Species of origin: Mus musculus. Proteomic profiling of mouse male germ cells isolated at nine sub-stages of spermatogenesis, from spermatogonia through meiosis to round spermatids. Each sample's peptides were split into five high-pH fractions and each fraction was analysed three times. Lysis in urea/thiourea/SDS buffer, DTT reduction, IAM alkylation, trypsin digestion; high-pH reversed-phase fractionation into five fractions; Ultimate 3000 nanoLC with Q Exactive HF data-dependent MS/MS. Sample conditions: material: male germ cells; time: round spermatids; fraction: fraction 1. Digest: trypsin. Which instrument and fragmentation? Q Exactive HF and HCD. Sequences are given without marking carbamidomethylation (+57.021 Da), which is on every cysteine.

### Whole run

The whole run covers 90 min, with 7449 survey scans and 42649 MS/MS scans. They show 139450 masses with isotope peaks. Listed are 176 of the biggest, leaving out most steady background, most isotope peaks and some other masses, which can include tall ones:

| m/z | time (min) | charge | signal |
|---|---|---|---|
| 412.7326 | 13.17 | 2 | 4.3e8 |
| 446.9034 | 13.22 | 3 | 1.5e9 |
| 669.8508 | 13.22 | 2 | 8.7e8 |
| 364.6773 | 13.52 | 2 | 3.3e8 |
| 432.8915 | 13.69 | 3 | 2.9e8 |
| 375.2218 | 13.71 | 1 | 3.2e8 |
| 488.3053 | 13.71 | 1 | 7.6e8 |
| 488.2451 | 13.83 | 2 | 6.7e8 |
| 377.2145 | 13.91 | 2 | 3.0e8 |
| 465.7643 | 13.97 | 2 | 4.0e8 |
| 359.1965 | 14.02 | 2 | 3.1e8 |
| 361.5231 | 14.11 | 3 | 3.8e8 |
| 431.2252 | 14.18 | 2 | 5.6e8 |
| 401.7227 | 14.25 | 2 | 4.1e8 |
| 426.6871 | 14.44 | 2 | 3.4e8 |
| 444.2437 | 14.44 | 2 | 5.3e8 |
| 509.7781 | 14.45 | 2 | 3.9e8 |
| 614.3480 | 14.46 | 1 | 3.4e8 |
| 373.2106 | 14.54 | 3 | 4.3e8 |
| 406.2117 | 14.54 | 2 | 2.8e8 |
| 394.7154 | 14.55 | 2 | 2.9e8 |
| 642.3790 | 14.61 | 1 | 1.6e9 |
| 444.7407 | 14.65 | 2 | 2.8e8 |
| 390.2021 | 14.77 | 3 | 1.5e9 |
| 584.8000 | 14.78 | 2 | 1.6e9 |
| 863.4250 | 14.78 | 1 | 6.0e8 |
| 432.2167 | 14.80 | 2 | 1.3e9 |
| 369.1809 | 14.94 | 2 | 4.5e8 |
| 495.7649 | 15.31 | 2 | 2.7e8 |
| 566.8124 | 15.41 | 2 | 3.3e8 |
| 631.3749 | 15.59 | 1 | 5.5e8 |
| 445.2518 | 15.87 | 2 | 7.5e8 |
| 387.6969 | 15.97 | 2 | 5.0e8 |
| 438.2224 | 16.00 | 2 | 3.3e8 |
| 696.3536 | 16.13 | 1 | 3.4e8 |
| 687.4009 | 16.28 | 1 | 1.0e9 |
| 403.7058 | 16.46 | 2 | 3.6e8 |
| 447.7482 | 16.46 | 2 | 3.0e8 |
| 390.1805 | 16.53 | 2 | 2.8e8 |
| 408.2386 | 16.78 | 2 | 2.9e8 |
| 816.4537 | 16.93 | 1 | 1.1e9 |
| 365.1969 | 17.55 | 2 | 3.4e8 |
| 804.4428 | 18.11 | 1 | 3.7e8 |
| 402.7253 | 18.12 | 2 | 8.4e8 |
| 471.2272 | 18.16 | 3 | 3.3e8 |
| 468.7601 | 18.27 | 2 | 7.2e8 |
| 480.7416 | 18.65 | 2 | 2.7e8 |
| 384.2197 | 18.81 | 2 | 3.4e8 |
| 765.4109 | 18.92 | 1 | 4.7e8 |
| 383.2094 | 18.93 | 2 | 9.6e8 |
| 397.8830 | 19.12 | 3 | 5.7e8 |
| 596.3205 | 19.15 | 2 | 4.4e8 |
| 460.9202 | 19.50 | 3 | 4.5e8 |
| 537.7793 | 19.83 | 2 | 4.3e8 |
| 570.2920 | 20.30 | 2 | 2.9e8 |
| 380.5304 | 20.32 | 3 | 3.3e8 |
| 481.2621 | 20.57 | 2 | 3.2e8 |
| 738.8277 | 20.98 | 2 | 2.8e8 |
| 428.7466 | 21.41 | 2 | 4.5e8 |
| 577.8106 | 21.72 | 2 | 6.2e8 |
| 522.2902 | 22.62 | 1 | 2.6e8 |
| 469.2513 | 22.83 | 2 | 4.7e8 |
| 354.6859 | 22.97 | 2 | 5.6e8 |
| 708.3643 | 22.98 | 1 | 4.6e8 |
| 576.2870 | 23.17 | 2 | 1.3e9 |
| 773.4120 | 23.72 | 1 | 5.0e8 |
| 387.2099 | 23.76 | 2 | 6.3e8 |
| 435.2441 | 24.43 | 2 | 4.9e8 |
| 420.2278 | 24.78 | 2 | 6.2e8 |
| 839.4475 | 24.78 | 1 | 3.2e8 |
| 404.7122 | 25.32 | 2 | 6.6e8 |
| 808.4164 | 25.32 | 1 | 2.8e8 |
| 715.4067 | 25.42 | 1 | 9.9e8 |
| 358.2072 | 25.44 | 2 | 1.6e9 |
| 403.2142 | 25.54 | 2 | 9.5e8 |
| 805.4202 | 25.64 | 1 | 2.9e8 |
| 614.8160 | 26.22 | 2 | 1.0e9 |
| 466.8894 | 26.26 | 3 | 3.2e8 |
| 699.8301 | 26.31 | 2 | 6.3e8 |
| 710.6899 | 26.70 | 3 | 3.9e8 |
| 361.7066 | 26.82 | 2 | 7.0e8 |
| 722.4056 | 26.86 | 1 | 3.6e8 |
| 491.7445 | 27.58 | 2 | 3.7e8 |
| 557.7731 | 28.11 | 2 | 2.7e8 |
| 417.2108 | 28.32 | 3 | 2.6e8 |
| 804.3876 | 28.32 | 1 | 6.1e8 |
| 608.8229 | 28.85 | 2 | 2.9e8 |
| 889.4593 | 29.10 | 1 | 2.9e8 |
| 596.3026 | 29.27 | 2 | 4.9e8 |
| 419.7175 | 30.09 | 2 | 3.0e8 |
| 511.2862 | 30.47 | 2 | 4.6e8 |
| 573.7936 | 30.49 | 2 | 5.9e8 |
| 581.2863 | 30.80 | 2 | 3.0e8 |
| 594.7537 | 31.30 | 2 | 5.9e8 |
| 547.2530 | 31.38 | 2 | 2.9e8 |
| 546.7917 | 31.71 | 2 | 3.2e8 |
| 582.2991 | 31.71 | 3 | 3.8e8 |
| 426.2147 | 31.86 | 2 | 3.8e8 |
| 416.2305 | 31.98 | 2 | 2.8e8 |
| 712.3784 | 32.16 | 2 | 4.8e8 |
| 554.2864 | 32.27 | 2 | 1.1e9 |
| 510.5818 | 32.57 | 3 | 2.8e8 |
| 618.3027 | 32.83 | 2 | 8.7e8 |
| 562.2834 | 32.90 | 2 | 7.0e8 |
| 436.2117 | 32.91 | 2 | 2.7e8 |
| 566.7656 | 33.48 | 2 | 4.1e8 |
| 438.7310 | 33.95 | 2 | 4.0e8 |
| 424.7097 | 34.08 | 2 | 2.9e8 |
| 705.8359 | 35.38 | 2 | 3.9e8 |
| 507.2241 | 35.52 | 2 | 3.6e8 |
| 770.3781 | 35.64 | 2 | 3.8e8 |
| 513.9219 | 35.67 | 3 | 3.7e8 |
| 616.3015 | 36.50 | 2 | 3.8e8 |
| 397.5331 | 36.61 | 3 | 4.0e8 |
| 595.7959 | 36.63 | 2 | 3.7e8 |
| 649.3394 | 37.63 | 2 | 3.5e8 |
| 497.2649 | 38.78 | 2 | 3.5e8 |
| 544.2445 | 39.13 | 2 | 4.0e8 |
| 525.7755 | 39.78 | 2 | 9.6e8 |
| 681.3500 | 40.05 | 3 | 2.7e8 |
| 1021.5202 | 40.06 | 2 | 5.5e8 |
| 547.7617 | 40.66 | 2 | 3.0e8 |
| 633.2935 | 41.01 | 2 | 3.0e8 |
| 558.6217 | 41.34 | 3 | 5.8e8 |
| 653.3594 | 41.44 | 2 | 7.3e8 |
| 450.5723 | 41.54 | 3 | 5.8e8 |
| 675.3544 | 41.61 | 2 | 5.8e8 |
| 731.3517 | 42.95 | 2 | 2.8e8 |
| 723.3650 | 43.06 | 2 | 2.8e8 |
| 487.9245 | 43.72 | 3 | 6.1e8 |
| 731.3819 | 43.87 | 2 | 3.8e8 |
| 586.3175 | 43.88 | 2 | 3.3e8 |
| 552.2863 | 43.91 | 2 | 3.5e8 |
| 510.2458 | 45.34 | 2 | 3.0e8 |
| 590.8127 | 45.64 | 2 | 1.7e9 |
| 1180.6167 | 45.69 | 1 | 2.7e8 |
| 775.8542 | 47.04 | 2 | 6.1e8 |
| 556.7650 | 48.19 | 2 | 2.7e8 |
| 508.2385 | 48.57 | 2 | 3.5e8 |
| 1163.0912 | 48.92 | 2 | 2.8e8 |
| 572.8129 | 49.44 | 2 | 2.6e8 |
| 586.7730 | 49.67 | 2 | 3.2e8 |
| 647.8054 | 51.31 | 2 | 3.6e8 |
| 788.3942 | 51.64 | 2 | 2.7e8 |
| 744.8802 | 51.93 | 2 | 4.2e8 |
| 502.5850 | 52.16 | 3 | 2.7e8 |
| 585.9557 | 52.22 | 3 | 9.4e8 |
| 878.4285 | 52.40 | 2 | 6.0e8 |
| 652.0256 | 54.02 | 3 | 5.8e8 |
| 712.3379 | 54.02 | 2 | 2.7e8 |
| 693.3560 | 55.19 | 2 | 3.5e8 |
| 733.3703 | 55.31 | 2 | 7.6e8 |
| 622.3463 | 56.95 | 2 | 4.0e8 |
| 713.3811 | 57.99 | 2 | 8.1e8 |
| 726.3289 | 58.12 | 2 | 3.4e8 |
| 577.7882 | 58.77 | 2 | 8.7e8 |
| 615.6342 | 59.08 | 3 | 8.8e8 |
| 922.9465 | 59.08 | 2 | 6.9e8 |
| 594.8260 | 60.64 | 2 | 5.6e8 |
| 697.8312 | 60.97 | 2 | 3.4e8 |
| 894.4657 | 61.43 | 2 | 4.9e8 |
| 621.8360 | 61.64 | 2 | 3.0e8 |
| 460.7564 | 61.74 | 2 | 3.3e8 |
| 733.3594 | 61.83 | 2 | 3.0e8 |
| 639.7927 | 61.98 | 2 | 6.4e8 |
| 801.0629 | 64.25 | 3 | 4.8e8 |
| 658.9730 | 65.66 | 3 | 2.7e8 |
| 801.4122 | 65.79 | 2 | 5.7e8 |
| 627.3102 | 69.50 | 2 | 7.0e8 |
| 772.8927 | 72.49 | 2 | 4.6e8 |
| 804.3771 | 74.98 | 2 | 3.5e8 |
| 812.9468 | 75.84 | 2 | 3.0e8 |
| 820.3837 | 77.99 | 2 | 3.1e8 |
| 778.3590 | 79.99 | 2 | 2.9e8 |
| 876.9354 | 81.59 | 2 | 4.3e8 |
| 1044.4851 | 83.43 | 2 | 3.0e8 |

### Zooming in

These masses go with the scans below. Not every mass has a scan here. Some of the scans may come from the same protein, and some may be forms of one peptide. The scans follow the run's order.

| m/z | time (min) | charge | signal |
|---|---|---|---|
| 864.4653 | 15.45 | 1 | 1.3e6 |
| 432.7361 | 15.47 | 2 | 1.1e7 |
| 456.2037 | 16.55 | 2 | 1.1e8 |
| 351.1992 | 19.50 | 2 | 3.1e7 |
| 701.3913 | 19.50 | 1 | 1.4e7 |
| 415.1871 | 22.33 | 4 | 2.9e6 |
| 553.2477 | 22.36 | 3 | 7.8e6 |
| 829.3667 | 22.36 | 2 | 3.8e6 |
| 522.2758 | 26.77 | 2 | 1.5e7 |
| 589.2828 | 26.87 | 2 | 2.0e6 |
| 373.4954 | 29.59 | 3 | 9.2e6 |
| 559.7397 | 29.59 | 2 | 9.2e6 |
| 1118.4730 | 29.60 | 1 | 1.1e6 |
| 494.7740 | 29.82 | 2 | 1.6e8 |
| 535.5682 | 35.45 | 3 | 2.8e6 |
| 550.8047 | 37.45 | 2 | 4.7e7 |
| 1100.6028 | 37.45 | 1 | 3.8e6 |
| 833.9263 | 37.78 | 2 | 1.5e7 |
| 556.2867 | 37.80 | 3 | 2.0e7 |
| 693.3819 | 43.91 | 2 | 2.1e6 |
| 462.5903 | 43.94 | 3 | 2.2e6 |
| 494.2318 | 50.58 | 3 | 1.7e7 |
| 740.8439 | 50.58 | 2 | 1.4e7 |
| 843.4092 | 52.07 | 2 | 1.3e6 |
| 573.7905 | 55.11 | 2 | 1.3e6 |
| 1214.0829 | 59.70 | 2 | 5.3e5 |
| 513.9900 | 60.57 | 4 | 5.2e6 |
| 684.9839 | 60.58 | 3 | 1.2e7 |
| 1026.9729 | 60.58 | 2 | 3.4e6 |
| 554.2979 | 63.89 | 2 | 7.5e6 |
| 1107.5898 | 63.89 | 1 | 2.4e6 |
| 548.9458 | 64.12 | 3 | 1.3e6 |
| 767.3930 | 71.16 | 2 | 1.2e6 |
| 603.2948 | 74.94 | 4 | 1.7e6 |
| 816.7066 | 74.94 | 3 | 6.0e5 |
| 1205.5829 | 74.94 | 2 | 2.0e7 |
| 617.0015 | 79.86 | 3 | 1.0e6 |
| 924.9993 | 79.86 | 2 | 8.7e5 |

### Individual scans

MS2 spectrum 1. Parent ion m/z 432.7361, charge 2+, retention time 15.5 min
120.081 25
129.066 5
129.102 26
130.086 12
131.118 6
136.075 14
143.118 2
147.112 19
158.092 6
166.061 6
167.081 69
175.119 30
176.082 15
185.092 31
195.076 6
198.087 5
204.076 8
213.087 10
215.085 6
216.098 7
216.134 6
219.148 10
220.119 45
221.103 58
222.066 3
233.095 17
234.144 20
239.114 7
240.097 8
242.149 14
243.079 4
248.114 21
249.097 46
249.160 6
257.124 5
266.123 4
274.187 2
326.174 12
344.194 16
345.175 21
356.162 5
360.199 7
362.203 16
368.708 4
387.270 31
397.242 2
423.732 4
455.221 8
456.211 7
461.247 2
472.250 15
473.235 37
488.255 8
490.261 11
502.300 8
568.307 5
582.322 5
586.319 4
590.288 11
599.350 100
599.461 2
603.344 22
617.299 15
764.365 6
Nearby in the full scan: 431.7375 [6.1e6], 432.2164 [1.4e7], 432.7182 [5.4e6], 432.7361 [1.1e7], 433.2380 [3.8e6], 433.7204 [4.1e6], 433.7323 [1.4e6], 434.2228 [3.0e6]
Candidates, best first:
1. QHPDLVR: firm, 99%
From: Tektin-4 (Tekt4, Q149S1)
Fragment ions: 175.119 -> y1 | 274.187 -> y2 | 387.270 -> y3 | 502.300 -> y4 | 599.350 -> y5 | 368.708 -> y6++ | 266.123 -> b2 | 158.092 -> y1-NH3 | 582.322 -> y5-NH3 | 360.199 -> y6-NH3++ | 248.114 -> b2-H2O | 249.097 -> b2-NH3 | 423.732 -> parent-H2O++

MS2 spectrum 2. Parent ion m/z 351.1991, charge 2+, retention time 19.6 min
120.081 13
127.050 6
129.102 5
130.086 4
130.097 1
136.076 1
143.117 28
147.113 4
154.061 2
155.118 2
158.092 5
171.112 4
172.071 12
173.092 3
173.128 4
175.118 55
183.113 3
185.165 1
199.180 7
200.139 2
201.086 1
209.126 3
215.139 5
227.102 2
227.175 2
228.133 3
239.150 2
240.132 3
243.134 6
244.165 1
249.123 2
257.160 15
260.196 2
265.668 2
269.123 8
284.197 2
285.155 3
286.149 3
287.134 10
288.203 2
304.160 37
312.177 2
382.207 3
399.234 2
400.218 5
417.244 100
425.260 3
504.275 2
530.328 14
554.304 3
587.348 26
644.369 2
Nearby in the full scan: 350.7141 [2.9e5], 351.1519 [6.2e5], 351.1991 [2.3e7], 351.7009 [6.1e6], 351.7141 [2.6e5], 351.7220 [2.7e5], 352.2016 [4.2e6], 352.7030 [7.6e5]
Candidates, best first:
1. GGGLIER: firm, 99%
From: ADP-ribosylhydrolase ARH1 (Adprh, P54923)
Fragment ions: 175.118 -> y1 | 304.160 -> y2 | 417.244 -> y3 | 530.328 -> y4 | 265.668 -> y4++ | 587.348 -> y5 | 644.369 -> y6 | 172.071 -> b3 | 285.155 -> b4 | 158.092 -> y1-NH3 | 286.149 -> y2-H2O | 287.134 -> y2-NH3 | 399.234 -> y3-H2O | 400.218 -> y3-NH3 | 154.061 -> b3-H2O | 257.160 -> a4 | 143.117 -> int GL-CO | 171.112 -> int GL | 199.180 -> int LI-CO | 215.139 -> int IE-CO | 227.175 -> int LI | 228.133 -> int GGL | 243.134 -> int IE | 284.197 -> int GLI

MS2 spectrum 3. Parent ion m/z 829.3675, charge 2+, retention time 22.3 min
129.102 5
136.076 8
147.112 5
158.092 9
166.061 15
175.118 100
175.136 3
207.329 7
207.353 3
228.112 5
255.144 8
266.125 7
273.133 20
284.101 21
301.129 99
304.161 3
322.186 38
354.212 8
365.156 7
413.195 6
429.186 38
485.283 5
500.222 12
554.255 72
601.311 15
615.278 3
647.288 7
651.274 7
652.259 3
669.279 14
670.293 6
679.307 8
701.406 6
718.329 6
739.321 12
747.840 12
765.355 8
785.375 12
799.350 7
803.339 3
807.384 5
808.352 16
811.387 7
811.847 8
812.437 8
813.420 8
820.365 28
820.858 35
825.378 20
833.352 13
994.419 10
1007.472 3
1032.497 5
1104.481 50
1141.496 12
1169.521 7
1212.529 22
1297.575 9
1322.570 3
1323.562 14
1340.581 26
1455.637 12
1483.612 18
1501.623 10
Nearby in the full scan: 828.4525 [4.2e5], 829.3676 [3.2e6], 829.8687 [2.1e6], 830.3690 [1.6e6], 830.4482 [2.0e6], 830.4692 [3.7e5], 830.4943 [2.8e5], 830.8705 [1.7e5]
Candidates, best first:
1. YHQAFADRDYSER: firm, 99%
From: Tektin-4 (Tekt4, Q149S1)
Fragment ions: 175.118 -> y1 | 304.161 -> y2 | 554.255 -> y4 | 669.279 -> y5 | 825.378 -> y6 | 413.195 -> y6++ | 615.278 -> y10++ | 679.307 -> y11++ | 747.840 -> y12++ | 301.129 -> b2 | 429.186 -> b3 | 500.222 -> b4 | 647.288 -> b5 | 718.329 -> b6 | 833.352 -> b7 | 1104.481 -> b9 | 1483.612 -> b12 | 158.092 -> y1-NH3 | 651.274 -> y5-H2O | 652.259 -> y5-NH3 | 808.352 -> y6-NH3 | 994.419 -> y8-NH3 | 1141.496 -> y9-NH3 | 1212.529 -> y10-NH3 | 1340.581 -> y11-NH3 | 670.293 -> y11-H2O++ | 739.321 -> y12-NH3++ | 273.133 -> a2 | 820.365 -> parent-H2O++ | 820.858 -> parent-NH3++ | 266.125 -> int HQ | 136.076 -> imm(Y)

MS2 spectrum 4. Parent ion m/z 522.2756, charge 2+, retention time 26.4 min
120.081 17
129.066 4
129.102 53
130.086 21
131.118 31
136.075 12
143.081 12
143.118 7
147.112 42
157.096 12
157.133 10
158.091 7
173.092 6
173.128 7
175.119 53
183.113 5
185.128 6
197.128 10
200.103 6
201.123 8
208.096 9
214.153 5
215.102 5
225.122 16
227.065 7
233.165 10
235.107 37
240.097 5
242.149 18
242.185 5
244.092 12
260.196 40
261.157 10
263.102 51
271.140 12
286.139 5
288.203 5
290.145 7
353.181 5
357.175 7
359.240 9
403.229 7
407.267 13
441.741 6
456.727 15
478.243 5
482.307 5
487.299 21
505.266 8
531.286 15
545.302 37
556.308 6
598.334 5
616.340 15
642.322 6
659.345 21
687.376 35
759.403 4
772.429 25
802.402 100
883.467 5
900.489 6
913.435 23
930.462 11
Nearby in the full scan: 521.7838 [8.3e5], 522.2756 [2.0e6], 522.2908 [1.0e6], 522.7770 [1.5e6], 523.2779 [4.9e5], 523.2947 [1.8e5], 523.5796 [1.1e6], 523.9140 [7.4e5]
Candidates, best first:
1. LQDAEQALR: firm, 99%
From: Tektin-4 (Tekt4, Q149S1)
Fragment ions: 175.119 -> y1 | 288.203 -> y2 | 359.240 -> y3 | 487.299 -> y4 | 616.340 -> y5 | 687.376 -> y6 | 802.402 -> y7 | 930.462 -> y8 | 242.149 -> b2 | 357.175 -> b3 | 158.091 -> y1-NH3 | 598.334 -> y5-H2O | 913.435 -> y8-NH3 | 456.727 -> y8-H2O++ | 225.122 -> b2-NH3 | 214.153 -> a2
Likely interfering peptide: AAQLQQLDR, 2+, precursor 521.78. Ions: 143.081 -> b2 | 271.140 -> b3 | 290.145 -> y2 | 403.229 -> y3 | 531.286 -> y4 | 659.345 -> y5 | 772.429 -> y6 | 900.489 -> y7

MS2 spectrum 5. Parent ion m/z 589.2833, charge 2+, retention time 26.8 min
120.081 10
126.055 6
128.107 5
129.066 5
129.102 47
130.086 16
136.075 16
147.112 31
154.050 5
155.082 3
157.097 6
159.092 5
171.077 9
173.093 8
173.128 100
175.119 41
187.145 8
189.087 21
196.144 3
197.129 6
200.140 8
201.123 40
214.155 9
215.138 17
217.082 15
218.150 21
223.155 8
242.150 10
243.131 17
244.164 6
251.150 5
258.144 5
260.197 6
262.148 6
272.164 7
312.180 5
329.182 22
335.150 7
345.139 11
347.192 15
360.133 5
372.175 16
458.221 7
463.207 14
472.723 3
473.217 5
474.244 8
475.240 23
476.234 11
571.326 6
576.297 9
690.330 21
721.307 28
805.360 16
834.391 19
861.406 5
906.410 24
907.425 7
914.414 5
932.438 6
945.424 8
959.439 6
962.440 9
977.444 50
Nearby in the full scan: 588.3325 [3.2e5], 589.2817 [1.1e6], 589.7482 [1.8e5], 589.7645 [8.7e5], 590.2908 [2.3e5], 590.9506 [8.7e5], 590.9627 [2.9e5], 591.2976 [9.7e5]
Candidates, best first:
1. SIATDNLQCR: firm, 99%
From: Tektin-4 (Tekt4, Q149S1)
Fragment ions: 175.119 -> y1 | 335.150 -> y2 | 463.207 -> y3 | 690.330 -> y5 | 805.360 -> y6 | 906.410 -> y7 | 977.444 -> y8 | 201.123 -> b2 | 272.164 -> b3 | 959.439 -> y8-H2O | 173.128 -> a2 | 244.164 -> a3

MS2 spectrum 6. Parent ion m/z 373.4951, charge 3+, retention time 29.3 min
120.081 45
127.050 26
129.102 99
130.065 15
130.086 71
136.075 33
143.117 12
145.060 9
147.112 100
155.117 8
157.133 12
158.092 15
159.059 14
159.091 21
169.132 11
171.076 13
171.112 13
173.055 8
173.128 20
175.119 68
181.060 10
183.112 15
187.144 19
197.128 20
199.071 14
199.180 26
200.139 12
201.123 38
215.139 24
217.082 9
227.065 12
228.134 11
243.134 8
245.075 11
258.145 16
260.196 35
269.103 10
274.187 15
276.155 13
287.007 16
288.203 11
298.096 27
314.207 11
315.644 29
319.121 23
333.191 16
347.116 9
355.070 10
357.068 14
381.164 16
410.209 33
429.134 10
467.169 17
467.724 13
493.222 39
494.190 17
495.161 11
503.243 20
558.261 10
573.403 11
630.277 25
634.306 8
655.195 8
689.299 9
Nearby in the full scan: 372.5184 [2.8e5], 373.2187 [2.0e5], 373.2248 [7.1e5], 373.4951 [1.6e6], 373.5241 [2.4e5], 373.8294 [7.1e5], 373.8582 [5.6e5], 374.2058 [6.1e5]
Candidates, best first:
1. LEDMHCWK: firm, 99%
From: Tektin-4 (Tekt4, Q149S1)
Fragment ions: 147.112 -> y1 | 333.191 -> y2 | 493.222 -> y3 | 630.277 -> y4 | 315.644 -> y4++ | 381.164 -> y5++ | 243.134 -> b2 | 129.102 -> y1-H2O | 130.086 -> y1-NH3 | 494.190 -> y7-H2O++ | 215.139 -> a2 | 429.134 -> int MHC | 159.091 -> imm(W)

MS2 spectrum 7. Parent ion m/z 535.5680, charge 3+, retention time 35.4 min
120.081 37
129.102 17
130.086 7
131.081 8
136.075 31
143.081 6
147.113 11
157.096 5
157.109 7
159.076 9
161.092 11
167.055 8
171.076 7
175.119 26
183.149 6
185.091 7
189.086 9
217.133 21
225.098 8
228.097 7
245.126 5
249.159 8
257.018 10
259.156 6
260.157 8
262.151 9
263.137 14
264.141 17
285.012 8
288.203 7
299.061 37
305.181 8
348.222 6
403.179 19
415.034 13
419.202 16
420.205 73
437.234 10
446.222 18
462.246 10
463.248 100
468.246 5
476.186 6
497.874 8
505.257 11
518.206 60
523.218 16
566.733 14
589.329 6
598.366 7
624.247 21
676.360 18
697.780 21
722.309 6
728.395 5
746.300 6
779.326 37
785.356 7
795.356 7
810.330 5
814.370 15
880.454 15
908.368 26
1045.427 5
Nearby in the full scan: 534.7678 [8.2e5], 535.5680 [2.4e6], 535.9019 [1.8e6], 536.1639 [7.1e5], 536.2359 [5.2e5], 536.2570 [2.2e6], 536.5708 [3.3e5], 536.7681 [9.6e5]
Candidates, best first:
1. IPFN(deam)SHEGGCGAAMR: firm, 99%
From: ADP-ribosylhydrolase ARH1 (Adprh, P54923)
Fragment ions: 175.119 -> y1 | 505.257 -> y5 | 722.309 -> y7 | 779.326 -> y8 | 908.368 -> y9 | 1045.427 -> y10 | 523.218 -> y10++ | 566.733 -> y11++ | 624.247 -> y12++ | 697.780 -> y13++ | 746.300 -> y14++ | 497.874 -> y14+++ | 157.109 -> y1-H2O | 183.149 -> a2 | 120.081 -> imm(F)

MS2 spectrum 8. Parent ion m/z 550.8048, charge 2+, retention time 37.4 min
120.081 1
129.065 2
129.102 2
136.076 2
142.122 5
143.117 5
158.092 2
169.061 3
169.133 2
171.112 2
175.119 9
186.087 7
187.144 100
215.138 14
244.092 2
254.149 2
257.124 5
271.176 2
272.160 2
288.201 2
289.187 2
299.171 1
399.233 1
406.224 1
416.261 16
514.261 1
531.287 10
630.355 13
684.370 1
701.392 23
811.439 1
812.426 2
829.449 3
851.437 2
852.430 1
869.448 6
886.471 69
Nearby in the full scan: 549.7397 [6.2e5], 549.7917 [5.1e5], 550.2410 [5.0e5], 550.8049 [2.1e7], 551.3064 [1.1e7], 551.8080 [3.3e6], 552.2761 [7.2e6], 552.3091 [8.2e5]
Candidates, best first:
1. TIGQAVDQIR: firm, 99%
From: Tektin-4 (Tekt4, Q149S1)
Fragment ions: 175.119 -> y1 | 288.201 -> y2 | 416.261 -> y3 | 531.287 -> y4 | 630.355 -> y5 | 701.392 -> y6 | 829.449 -> y7 | 886.471 -> y8 | 215.138 -> b2 | 272.160 -> b3 | 158.092 -> y1-NH3 | 271.176 -> y2-NH3 | 399.233 -> y3-NH3 | 514.261 -> y4-NH3 | 684.370 -> y6-NH3 | 811.439 -> y7-H2O | 812.426 -> y7-NH3 | 406.224 -> y7-H2O++ | 869.448 -> y8-NH3 | 254.149 -> b3-H2O | 187.144 -> a2 | 143.117 -> int IG-CO | 171.112 -> int IG | 186.087 -> int GQ | 244.092 -> int DQ | 257.124 -> int GQA | 299.171 -> int IGQ

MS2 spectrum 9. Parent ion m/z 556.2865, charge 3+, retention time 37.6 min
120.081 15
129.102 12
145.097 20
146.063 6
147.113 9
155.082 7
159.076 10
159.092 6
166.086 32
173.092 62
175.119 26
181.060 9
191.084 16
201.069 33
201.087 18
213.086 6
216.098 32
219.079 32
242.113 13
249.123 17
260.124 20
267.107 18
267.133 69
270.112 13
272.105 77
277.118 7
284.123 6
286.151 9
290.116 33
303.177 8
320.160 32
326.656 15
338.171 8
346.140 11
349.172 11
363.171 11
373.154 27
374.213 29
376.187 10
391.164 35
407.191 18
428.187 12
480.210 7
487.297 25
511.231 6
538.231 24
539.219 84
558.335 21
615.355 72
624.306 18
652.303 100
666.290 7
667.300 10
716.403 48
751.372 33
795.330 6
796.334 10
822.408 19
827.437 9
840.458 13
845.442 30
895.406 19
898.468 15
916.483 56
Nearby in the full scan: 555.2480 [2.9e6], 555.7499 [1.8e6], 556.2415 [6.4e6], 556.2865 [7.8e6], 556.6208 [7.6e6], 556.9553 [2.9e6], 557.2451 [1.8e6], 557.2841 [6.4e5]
Candidates, best first:
1. HESGQLVAETGALAQR: firm, 99%
From: Tektin-4 (Tekt4, Q149S1)
Fragment ions: 175.119 -> y1 | 303.177 -> y2 | 374.213 -> y3 | 487.297 -> y4 | 558.335 -> y5 | 615.355 -> y6 | 716.403 -> y7 | 845.442 -> y8 | 916.483 -> y9 | 267.107 -> b2 | 539.219 -> b5 | 270.112 -> b5++ | 652.303 -> b6 | 326.656 -> b6++ | 751.372 -> b7 | 376.187 -> b7++ | 822.408 -> b8 | 286.151 -> y2-NH3 | 827.437 -> y8-H2O | 898.468 -> y9-H2O | 624.306 -> a6 | 159.076 -> int TG | 173.092 -> int AE-CO | 201.087 -> int AE

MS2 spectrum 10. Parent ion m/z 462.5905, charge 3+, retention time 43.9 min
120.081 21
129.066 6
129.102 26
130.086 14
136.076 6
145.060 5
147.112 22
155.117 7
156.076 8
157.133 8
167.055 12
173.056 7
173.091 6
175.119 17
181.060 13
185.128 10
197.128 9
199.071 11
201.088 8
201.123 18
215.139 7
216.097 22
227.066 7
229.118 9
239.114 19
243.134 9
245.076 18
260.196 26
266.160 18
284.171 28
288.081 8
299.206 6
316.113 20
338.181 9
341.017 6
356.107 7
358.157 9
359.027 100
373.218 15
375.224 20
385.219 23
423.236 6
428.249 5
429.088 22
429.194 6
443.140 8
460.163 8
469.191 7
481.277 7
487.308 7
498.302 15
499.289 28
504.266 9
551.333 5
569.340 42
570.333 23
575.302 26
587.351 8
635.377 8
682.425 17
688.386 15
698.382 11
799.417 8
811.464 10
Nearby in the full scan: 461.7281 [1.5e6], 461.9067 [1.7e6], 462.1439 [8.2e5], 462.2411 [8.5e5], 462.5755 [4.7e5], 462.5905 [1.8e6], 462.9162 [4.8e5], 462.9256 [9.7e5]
Candidates, best first:
1. KAVEAAQLAEDLK: firm, 99%
From: E3 ubiquitin-protein ligase BRE1B (Rnf40, Q3U319)
Fragment ions: 147.112 -> y1 | 260.196 -> y2 | 375.224 -> y3 | 504.266 -> y4 | 575.302 -> y5 | 688.386 -> y6 | 299.206 -> b3 | 428.249 -> b4 | 499.289 -> b5 | 698.382 -> b7 | 811.464 -> b8 | 129.102 -> y1-H2O | 130.086 -> y1-NH3 | 799.417 -> y7-NH3 | 481.277 -> b5-H2O | 316.113 -> int AED | 358.157 -> int EDL | 429.194 -> int LAED

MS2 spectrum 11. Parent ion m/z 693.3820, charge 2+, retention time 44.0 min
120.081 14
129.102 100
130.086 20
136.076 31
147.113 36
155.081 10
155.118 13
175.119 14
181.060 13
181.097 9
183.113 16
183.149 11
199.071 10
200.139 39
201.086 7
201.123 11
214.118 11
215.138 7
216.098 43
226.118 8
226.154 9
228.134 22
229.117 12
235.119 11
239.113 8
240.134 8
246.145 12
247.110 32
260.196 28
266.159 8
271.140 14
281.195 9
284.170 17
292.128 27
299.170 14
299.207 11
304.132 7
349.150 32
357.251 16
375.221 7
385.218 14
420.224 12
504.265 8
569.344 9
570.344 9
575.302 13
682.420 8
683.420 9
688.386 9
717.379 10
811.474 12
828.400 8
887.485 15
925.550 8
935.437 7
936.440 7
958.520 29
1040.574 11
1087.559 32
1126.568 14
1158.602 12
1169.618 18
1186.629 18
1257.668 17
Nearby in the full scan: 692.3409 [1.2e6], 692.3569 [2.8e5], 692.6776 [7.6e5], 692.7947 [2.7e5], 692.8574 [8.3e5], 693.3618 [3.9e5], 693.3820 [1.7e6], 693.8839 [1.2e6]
Same neutral mass as scan 10, at another charge and at about the same time. The peaks in common include scan 10's b3, y1, y2, y3, y4, y5 and y6.
Candidates, best first:
1. KAVEAAQLAEDLK: firm, 99%
From: E3 ubiquitin-protein ligase BRE1B (Rnf40, Q3U319)
Fragment ions: 147.113 -> y1 | 260.196 -> y2 | 375.221 -> y3 | 504.265 -> y4 | 575.302 -> y5 | 688.386 -> y6 | 887.485 -> y8 | 958.520 -> y9 | 1087.559 -> y10 | 1186.629 -> y11 | 1257.668 -> y12 | 200.139 -> b2 | 299.207 -> b3 | 1126.568 -> b11 | 129.102 -> y1-H2O | 130.086 -> y1-NH3 | 183.113 -> b2-NH3 | 281.195 -> b3-H2O | 271.140 -> int AAQ

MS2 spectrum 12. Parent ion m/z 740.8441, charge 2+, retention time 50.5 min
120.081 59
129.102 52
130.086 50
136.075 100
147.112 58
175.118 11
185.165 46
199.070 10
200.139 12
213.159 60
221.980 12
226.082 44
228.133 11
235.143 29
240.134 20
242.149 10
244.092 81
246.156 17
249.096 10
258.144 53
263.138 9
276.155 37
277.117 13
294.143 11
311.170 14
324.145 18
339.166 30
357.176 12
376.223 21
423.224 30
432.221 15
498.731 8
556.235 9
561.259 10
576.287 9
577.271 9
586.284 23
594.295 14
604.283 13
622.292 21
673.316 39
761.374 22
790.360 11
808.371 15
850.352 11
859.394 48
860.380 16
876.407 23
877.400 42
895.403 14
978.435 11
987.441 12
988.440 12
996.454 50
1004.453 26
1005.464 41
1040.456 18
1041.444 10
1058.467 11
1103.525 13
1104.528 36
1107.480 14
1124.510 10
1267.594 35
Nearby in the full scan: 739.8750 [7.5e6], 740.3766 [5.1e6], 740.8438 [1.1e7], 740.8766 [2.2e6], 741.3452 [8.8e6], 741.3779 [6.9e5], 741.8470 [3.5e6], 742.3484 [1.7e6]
Candidates, best first:
1. ENLQHWSYFEK: firm, 99%
From: ADP-ribosylhydrolase ARH1 (Adprh, P54923)
Fragment ions: 147.112 -> y1 | 276.155 -> y2 | 423.224 -> y3 | 586.284 -> y4 | 673.316 -> y5 | 859.394 -> y6 | 996.454 -> y7 | 498.731 -> y7++ | 1124.510 -> y8 | 244.092 -> b2 | 357.176 -> b3 | 622.292 -> b5 | 808.371 -> b6 | 895.403 -> b7 | 1058.467 -> b8 | 129.102 -> y1-H2O | 130.086 -> y1-NH3 | 258.144 -> y2-H2O | 978.435 -> y7-H2O | 1107.480 -> y8-NH3 | 226.082 -> b2-H2O | 339.166 -> b3-H2O | 604.283 -> b5-H2O | 790.360 -> b6-H2O | 877.400 -> b7-H2O | 1040.456 -> b8-H2O | 1041.444 -> b8-NH3 | 594.295 -> a5 | 200.139 -> int NL-CO | 228.133 -> int NL | 242.149 -> int LQ | 277.117 -> int FE | 324.145 -> int HW | 120.081 -> imm(F) | 136.075 -> imm(Y)
Likely interfering peptide: VLYVQDSLEGEAR, 2+, precursor 739.87. Ions: 175.118 -> y1 | 213.159 -> b2 | 246.156 -> y2 | 376.223 -> b3 | 432.221 -> y4 | 561.259 -> y5 | 761.374 -> y7 | 876.407 -> y8 | 1103.525 -> y10

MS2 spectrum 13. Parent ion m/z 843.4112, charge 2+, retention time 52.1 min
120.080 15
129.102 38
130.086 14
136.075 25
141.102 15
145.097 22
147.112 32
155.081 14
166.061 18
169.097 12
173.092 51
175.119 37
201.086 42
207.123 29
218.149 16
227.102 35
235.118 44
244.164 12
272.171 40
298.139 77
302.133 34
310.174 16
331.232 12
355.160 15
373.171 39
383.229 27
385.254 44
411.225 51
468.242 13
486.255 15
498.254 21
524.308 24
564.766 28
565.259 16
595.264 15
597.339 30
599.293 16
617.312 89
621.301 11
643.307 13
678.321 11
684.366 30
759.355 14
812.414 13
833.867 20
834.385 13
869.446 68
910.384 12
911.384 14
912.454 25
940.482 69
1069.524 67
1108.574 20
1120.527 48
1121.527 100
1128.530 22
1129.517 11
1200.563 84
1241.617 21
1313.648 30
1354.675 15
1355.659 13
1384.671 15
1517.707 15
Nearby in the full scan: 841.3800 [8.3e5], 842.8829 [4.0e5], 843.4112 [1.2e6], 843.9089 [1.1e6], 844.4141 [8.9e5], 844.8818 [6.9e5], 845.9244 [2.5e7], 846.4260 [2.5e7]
Candidates, best first:
1. TAEALMEAGQSPDLPR: firm, 99%
From: ADP-ribosylhydrolase ARH1 (Adprh, P54923)
Fragment ions: 175.119 -> y1 | 272.171 -> y2 | 385.254 -> y3 | 597.339 -> y5 | 684.366 -> y6 | 869.446 -> y8 | 940.482 -> y9 | 1069.524 -> y10 | 1200.563 -> y11 | 1313.648 -> y12 | 173.092 -> b2 | 302.133 -> b3 | 373.171 -> b4 | 486.255 -> b5 | 155.081 -> b2-H2O | 355.160 -> b4-H2O | 468.242 -> b5-H2O | 145.097 -> a2

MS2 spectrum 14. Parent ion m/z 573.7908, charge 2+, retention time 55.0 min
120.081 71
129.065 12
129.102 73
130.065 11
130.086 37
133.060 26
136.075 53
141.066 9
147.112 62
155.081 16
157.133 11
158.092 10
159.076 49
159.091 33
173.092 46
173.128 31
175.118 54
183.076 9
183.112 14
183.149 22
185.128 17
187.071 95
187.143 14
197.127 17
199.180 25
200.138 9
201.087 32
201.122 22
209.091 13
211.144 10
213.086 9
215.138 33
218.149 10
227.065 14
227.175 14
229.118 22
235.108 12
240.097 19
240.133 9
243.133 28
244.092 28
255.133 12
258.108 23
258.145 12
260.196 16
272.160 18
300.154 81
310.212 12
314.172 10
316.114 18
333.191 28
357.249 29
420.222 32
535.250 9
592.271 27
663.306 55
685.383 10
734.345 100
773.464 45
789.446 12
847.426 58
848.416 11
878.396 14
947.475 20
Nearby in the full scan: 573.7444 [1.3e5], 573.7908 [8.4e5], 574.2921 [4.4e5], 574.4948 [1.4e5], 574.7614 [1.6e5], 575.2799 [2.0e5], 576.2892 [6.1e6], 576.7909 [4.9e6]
Candidates, best first:
1. DALLAAGDSWK: firm, 99%
From: ADP-ribosylhydrolase ARH1 (Adprh, P54923)
Fragment ions: 147.112 -> y1 | 333.191 -> y2 | 420.222 -> y3 | 535.250 -> y4 | 592.271 -> y5 | 663.306 -> y6 | 734.345 -> y7 | 847.426 -> y8 | 187.071 -> b2 | 300.154 -> b3 | 129.102 -> y1-H2O | 130.086 -> y1-NH3 | 159.076 -> a2 | 272.160 -> a3 | 244.092 -> int AGD | 159.091 -> imm(W)

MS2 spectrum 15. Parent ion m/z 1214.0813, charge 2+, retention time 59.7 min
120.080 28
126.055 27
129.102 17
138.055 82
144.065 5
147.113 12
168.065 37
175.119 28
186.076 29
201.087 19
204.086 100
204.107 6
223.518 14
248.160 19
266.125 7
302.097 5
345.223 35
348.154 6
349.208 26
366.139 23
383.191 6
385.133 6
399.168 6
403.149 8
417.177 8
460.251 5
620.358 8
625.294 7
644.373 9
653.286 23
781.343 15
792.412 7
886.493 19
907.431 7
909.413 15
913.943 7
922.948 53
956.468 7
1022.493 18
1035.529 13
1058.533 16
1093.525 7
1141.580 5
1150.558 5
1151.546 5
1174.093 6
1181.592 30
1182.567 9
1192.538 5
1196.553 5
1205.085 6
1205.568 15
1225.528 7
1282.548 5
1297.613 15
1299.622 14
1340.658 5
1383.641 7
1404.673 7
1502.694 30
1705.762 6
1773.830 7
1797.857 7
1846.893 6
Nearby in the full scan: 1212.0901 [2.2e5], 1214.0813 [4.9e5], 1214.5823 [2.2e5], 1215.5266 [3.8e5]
Candidates, best first:
1. DGETIHQQLAQM(ox)GDLEAIDVAR with an M+1 precursor: firm, 99%
From: ADP-ribosylhydrolase ARH1 (Adprh, P54923)
Fragment ions: 175.119 -> y1 | 345.223 -> y3 | 460.251 -> y4 | 644.373 -> y6 | 886.493 -> y8 | 1058.533 -> y10 | 1205.568 -> y11 | 1404.673 -> y13 | 302.097 -> b3 | 403.149 -> b4 | 653.286 -> b6 | 781.343 -> b7 | 909.413 -> b8 | 1022.493 -> b9 | 1093.525 -> b10 | 1141.580 -> y11-CH4SO | 385.133 -> b4-H2O | 625.294 -> a6 | 1205.085 -> parent-NH3++

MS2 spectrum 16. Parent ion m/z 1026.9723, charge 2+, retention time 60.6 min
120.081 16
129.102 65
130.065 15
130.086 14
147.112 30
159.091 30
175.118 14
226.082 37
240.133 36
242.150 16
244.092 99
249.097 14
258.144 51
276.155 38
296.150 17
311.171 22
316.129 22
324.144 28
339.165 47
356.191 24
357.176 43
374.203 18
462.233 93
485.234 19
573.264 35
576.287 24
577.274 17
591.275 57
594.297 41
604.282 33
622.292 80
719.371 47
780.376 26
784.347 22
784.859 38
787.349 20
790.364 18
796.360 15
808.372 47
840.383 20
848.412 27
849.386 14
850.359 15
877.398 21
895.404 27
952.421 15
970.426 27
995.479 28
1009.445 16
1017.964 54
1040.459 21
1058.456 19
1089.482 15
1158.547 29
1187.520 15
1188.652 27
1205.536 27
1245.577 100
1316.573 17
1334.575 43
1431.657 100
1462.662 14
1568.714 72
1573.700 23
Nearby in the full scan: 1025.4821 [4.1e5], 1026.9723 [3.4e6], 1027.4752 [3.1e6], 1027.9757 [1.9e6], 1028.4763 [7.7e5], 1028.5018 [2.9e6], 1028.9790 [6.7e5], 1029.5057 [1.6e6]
Against scan 12, this peptide measures about 572.26 Da heavier. Recurring here: scan 12's b2, b3, b5, b6, b7, y1 and y2. Moved by the same mass: scan 12's y3 to 995.479 (y7 here), y4 to 1158.547 (y8 here), y5 to 1245.577 (y9 here), y6 to 1431.657 (y10 here), y7 to 1568.714 (y11 here).
Candidates, best first:
1. ENLQHWSYFEKEWEK: firm, 99%
From: ADP-ribosylhydrolase ARH1 (Adprh, P54923)
Fragment ions: 147.112 -> y1 | 276.155 -> y2 | 462.233 -> y3 | 591.275 -> y4 | 719.371 -> y5 | 848.412 -> y6 | 995.479 -> y7 | 1158.547 -> y8 | 1245.577 -> y9 | 1431.657 -> y10 | 1568.714 -> y11 | 784.859 -> y11++ | 244.092 -> b2 | 357.176 -> b3 | 485.234 -> b4 | 622.292 -> b5 | 808.372 -> b6 | 895.404 -> b7 | 1205.536 -> b9 | 1334.575 -> b10 | 1462.662 -> b11 | 796.360 -> b12++ | 129.102 -> y1-H2O | 130.086 -> y1-NH3 | 258.144 -> y2-H2O | 573.264 -> y4-H2O | 840.383 -> y12-NH3++ | 226.082 -> b2-H2O | 339.165 -> b3-H2O | 604.282 -> b5-H2O | 790.364 -> b6-H2O | 877.398 -> b7-H2O | 1040.459 -> b8-H2O | 1187.520 -> b9-H2O | 1316.573 -> b10-H2O | 1573.700 -> b12-H2O | 787.349 -> b12-H2O++ | 594.297 -> a5 | 780.376 -> a6 | 1017.964 -> parent-H2O++ | 242.150 -> int LQ | 296.150 -> int HW-CO | 316.129 -> int EW | 324.144 -> int HW | 356.191 -> int NLQ | 120.081 -> imm(F) | 159.091 -> imm(W)

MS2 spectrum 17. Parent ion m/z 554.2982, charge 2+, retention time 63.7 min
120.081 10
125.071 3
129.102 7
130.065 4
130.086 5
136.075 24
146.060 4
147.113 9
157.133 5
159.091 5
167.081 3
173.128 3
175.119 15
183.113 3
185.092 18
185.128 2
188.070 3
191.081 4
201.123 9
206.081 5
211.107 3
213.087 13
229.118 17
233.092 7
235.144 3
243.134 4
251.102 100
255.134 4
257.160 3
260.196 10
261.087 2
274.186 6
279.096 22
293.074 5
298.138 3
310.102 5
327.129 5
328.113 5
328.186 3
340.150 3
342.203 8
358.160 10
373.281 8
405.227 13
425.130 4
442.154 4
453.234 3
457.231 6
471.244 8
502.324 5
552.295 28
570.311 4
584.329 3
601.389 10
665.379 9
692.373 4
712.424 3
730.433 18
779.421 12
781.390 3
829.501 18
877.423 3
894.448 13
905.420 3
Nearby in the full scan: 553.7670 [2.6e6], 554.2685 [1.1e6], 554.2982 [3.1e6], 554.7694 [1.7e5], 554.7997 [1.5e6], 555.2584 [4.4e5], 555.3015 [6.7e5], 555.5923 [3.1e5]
Candidates, best first:
1. DYVEVELLK: firm, 99%
From: Tektin-4 (Tekt4, Q149S1)
Fragment ions: 147.113 -> y1 | 260.196 -> y2 | 373.281 -> y3 | 502.324 -> y4 | 601.389 -> y5 | 730.433 -> y6 | 829.501 -> y7 | 279.096 -> b2 | 129.102 -> y1-H2O | 130.086 -> y1-NH3 | 712.424 -> y6-H2O | 261.087 -> b2-H2O | 251.102 -> a2 | 201.123 -> int VE-CO | 211.107 -> int VE-H2O | 229.118 -> int VE | 243.134 -> int EL | 328.186 -> int VEV | 340.150 -> int EVE-H2O | 342.203 -> int VEL | 358.160 -> int EVE | 457.231 -> int VEVE | 471.244 -> int EVEL | 136.075 -> imm(Y)

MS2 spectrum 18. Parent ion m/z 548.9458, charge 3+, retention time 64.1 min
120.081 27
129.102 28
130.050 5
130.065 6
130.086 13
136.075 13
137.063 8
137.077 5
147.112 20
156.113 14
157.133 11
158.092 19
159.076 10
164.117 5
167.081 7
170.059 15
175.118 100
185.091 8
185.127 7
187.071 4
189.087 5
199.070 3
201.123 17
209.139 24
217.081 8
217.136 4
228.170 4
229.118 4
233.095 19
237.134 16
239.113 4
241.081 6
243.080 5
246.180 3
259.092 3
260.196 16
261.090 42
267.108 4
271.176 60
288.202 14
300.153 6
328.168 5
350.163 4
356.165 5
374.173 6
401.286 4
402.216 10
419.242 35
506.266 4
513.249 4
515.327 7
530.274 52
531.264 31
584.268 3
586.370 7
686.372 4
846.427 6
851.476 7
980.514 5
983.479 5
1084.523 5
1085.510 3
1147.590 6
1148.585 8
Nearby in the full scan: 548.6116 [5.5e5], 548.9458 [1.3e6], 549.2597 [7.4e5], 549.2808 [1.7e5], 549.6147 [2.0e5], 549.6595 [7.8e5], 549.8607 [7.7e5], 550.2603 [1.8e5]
Candidates, best first:
1. IADLFTHNEIDDLK with an M+1 precursor: good, 90%
From: SANT and BTB domain regulator of class switch recombination (Sanbr, Q68FF0)
Fragment ions: 147.112 -> y1 | 260.196 -> y2 | 846.427 -> y7 | 983.479 -> y8 | 1084.523 -> y9 | 185.127 -> b2 | 300.153 -> b3 | 129.102 -> y1-H2O | 130.086 -> y1-NH3 | 157.133 -> a2 | 120.081 -> imm(F)

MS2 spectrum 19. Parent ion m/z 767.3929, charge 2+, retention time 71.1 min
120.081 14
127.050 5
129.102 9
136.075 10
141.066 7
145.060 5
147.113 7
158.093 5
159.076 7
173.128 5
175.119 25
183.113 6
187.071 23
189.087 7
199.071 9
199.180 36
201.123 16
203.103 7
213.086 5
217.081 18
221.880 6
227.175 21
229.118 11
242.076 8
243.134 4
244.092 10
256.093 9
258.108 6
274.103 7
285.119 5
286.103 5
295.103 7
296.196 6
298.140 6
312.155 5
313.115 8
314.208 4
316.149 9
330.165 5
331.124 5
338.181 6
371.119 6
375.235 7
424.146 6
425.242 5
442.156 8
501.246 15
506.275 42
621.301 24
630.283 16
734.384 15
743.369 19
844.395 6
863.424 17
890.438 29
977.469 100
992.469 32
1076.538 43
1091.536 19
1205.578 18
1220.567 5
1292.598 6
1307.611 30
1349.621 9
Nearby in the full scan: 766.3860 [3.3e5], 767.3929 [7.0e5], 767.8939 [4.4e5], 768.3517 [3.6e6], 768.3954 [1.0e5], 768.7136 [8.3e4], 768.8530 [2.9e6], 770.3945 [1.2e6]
Candidates, best first:
1. LLSEVEELN(deam)MSLR: firm, 99%
From: Tektin-4 (Tekt4, Q149S1)
Fragment ions: 175.119 -> y1 | 375.235 -> y3 | 506.275 -> y4 | 621.301 -> y5 | 734.384 -> y6 | 863.424 -> y7 | 992.469 -> y8 | 1091.536 -> y9 | 1307.611 -> y11 | 227.175 -> b2 | 314.208 -> b3 | 158.093 -> y1-NH3 | 296.196 -> b3-H2O | 425.242 -> b4-H2O | 199.180 -> a2 | 298.140 -> int SEV-H2O | 312.155 -> int LSE-H2O | 316.149 -> int SEV | 330.165 -> int LSE

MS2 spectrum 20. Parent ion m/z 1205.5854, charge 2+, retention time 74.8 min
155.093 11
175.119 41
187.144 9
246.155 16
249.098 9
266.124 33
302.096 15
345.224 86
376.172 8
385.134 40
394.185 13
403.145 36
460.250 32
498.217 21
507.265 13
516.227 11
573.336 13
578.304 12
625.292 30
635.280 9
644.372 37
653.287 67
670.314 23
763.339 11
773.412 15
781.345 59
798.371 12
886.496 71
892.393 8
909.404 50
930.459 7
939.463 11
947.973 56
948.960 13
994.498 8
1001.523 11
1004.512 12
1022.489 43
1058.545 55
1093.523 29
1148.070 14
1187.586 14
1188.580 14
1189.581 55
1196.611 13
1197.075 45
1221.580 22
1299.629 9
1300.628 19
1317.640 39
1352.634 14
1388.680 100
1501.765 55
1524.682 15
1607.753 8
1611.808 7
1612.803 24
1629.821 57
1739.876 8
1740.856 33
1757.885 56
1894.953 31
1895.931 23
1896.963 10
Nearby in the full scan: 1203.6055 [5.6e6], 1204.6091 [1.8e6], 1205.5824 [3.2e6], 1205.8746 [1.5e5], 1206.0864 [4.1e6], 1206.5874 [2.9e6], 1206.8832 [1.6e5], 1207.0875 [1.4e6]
Candidates, best first:
1. DGETIHQQLAQMGDLEAIDVAR: firm, 99%
From: ADP-ribosylhydrolase ARH1 (Adprh, P54923)
Fragment ions: 175.119 -> y1 | 246.155 -> y2 | 345.224 -> y3 | 460.250 -> y4 | 573.336 -> y5 | 644.372 -> y6 | 773.412 -> y7 | 886.496 -> y8 | 1001.523 -> y9 | 1058.545 -> y10 | 1189.581 -> y11 | 1317.640 -> y12 | 1388.680 -> y13 | 1501.765 -> y14 | 1629.821 -> y15 | 1757.885 -> y16 | 1894.953 -> y17 | 947.973 -> y17++ | 1004.512 -> y18++ | 1148.070 -> y21++ | 302.096 -> b3 | 403.145 -> b4 | 516.227 -> b5 | 653.287 -> b6 | 781.345 -> b7 | 909.404 -> b8 | 1022.489 -> b9 | 1093.523 -> b10 | 1221.580 -> b11 | 1352.634 -> b12 | 1524.682 -> b14 | 1299.629 -> y12-H2O | 1300.628 -> y12-NH3 | 1611.808 -> y15-H2O | 1612.803 -> y15-NH3 | 1739.876 -> y16-H2O | 1740.856 -> y16-NH3 | 939.463 -> y17-NH3++ | 385.134 -> b4-H2O | 498.217 -> b5-H2O | 635.280 -> b6-H2O | 763.339 -> b7-H2O | 625.292 -> a6 | 994.498 -> a9 | 1197.075 -> parent-NH3++ | 266.124 -> int HQ | 394.185 -> int HQQ | 507.265 -> int IHQQ

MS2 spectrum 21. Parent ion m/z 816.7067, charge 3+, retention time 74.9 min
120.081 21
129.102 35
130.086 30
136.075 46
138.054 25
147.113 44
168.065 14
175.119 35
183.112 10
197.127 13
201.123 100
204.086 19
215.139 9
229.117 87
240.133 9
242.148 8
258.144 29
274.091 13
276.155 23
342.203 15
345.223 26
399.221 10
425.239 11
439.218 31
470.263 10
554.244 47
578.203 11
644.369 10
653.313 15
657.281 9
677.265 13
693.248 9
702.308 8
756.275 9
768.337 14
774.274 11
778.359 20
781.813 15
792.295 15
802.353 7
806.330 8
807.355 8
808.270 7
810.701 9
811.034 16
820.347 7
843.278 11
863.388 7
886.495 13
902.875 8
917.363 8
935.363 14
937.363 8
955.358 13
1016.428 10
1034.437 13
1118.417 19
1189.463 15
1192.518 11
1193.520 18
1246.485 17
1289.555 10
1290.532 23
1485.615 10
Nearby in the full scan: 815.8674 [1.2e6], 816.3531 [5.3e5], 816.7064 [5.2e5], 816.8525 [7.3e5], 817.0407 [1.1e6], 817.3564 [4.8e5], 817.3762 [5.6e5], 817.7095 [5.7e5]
Candidates, best first: no peptide assigned

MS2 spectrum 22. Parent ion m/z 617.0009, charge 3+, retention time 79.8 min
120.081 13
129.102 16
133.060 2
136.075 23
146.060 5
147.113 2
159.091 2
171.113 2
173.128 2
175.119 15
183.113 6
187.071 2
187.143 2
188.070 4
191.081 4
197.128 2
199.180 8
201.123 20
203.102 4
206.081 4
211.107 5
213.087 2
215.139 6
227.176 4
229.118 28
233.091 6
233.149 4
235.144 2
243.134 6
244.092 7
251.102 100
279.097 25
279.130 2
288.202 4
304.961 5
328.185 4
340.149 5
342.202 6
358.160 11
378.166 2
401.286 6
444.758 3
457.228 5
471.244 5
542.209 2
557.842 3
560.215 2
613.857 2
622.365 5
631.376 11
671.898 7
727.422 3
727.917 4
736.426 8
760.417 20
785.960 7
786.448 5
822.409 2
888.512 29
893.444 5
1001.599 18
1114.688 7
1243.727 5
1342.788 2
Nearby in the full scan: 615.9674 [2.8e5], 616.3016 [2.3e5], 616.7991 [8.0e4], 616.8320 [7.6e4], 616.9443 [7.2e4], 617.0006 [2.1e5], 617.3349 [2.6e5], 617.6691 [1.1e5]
Compared with scan 17, this peptide measures about 741.40 Da heavier. Recurring here: that scan's b2. Shifted by that mass: scan 17's y1 to 888.512 (y7 here), y2 to 1001.599 (y8 here), y3 to 1114.688 (y9 here), y4 to 1243.727 (y10 here), y5 to 1342.788 (y11 here).
Candidates, best first:
1. DYVEVELLKETELIR: firm, 99%
From: Tektin-4 (Tekt4, Q149S1)
Fragment ions: 175.119 -> y1 | 288.202 -> y2 | 401.286 -> y3 | 631.376 -> y5 | 760.417 -> y6 | 888.512 -> y7 | 444.758 -> y7++ | 1001.599 -> y8 | 1114.688 -> y9 | 557.842 -> y9++ | 1243.727 -> y10 | 622.365 -> y10++ | 1342.788 -> y11 | 671.898 -> y11++ | 736.426 -> y12++ | 785.960 -> y13++ | 279.097 -> b2 | 378.166 -> b3 | 613.857 -> y10-NH3++ | 727.422 -> y12-H2O++ | 727.917 -> y12-NH3++ | 251.102 -> a2 | 199.180 -> int LL-CO | 201.123 -> int VE-CO | 211.107 -> int VE-H2O | 215.139 -> int EL-CO | 227.176 -> int LL | 229.118 -> int VE | 243.134 -> int EL | 328.185 -> int VEV | 340.149 -> int EVE-H2O | 342.202 -> int VEL | 358.160 -> int EVE | 457.228 -> int VEVE | 471.244 -> int EVEL | 136.075 -> imm(Y)

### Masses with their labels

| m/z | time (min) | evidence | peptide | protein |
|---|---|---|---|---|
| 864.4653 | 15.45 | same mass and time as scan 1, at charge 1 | QHPDLVR | Tekt4 |
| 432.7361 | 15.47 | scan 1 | QHPDLVR | Tekt4 |
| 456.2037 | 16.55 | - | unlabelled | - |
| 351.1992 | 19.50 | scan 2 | GGGLIER | Adprh |
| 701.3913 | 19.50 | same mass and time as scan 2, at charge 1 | GGGLIER | Adprh |
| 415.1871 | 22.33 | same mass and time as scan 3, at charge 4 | YHQAFADRDYSER | Tekt4 |
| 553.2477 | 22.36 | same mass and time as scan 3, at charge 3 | YHQAFADRDYSER | Tekt4 |
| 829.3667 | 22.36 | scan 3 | YHQAFADRDYSER | Tekt4 |
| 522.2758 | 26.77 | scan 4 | LQDAEQALR | Tekt4 |
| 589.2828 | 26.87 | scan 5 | SIATDNLQCR | Tekt4 |
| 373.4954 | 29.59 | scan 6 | LEDMHCWK | Tekt4 |
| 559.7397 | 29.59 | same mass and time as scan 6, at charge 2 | LEDMHCWK | Tekt4 |
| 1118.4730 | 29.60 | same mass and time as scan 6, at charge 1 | LEDMHCWK | Tekt4 |
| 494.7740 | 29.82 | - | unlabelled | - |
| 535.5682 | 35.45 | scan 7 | IPFN(deam)SHEGGCGAAMR | Adprh |
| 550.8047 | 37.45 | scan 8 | TIGQAVDQIR | Tekt4 |
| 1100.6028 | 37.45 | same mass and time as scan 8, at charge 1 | TIGQAVDQIR | Tekt4 |
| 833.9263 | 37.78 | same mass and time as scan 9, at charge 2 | HESGQLVAETGALAQR | Tekt4 |
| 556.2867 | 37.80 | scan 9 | HESGQLVAETGALAQR | Tekt4 |
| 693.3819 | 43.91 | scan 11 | KAVEAAQLAEDLK | Rnf40 |
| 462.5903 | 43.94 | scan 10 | KAVEAAQLAEDLK | Rnf40 |
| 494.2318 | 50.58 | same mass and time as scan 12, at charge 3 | ENLQHWSYFEK | Adprh |
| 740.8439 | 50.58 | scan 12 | ENLQHWSYFEK | Adprh |
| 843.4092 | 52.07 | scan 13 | TAEALMEAGQSPDLPR | Adprh |
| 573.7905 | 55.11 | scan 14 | DALLAAGDSWK | Adprh |
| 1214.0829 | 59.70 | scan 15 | DGETIHQQLAQM(ox)GDLEAIDVAR with an M+1 precursor | Adprh |
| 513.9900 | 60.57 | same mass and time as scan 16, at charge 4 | ENLQHWSYFEKEWEK | Adprh |
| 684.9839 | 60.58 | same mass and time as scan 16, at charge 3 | ENLQHWSYFEKEWEK | Adprh |
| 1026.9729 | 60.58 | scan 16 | ENLQHWSYFEKEWEK | Adprh |
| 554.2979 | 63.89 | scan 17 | DYVEVELLK | Tekt4 |
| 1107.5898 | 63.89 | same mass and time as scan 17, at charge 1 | DYVEVELLK | Tekt4 |
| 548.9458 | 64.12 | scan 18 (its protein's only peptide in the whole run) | IADLFTHNEIDDLK with an M+1 precursor | Sanbr (rests on one peptide) |
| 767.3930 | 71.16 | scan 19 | LLSEVEELN(deam)MSLR | Tekt4 |
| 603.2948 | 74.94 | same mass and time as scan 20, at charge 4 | DGETIHQQLAQMGDLEAIDVAR | Adprh |
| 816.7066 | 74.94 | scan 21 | unlabelled | - |
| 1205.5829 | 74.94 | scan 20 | DGETIHQQLAQMGDLEAIDVAR | Adprh |
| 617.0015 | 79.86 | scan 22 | DYVEVELLKETELIR | Tekt4 |
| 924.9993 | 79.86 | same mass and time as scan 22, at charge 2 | DYVEVELLKETELIR | Tekt4 |

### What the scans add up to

- Scans 1, 3, 4, 5, 6, 8, 9, 17, 19 and 22: 10 peptides of Tektin-4 (Tekt4, Q149S1). These scans cover residues 64-76, 79-94, 107-114, 150-159, 163-184, 193-202, 377-389 and 395-403 of its 447 residues.
- Scans 2, 7, 12, 13, 14, 15, 16 and 20: 7 peptides of ADP-ribosylhydrolase ARH1 (Adprh, P54923). These scans cover residues 2-8, 34-55, 68-83, 125-139, 220-234 and 285-295 of its 362 residues.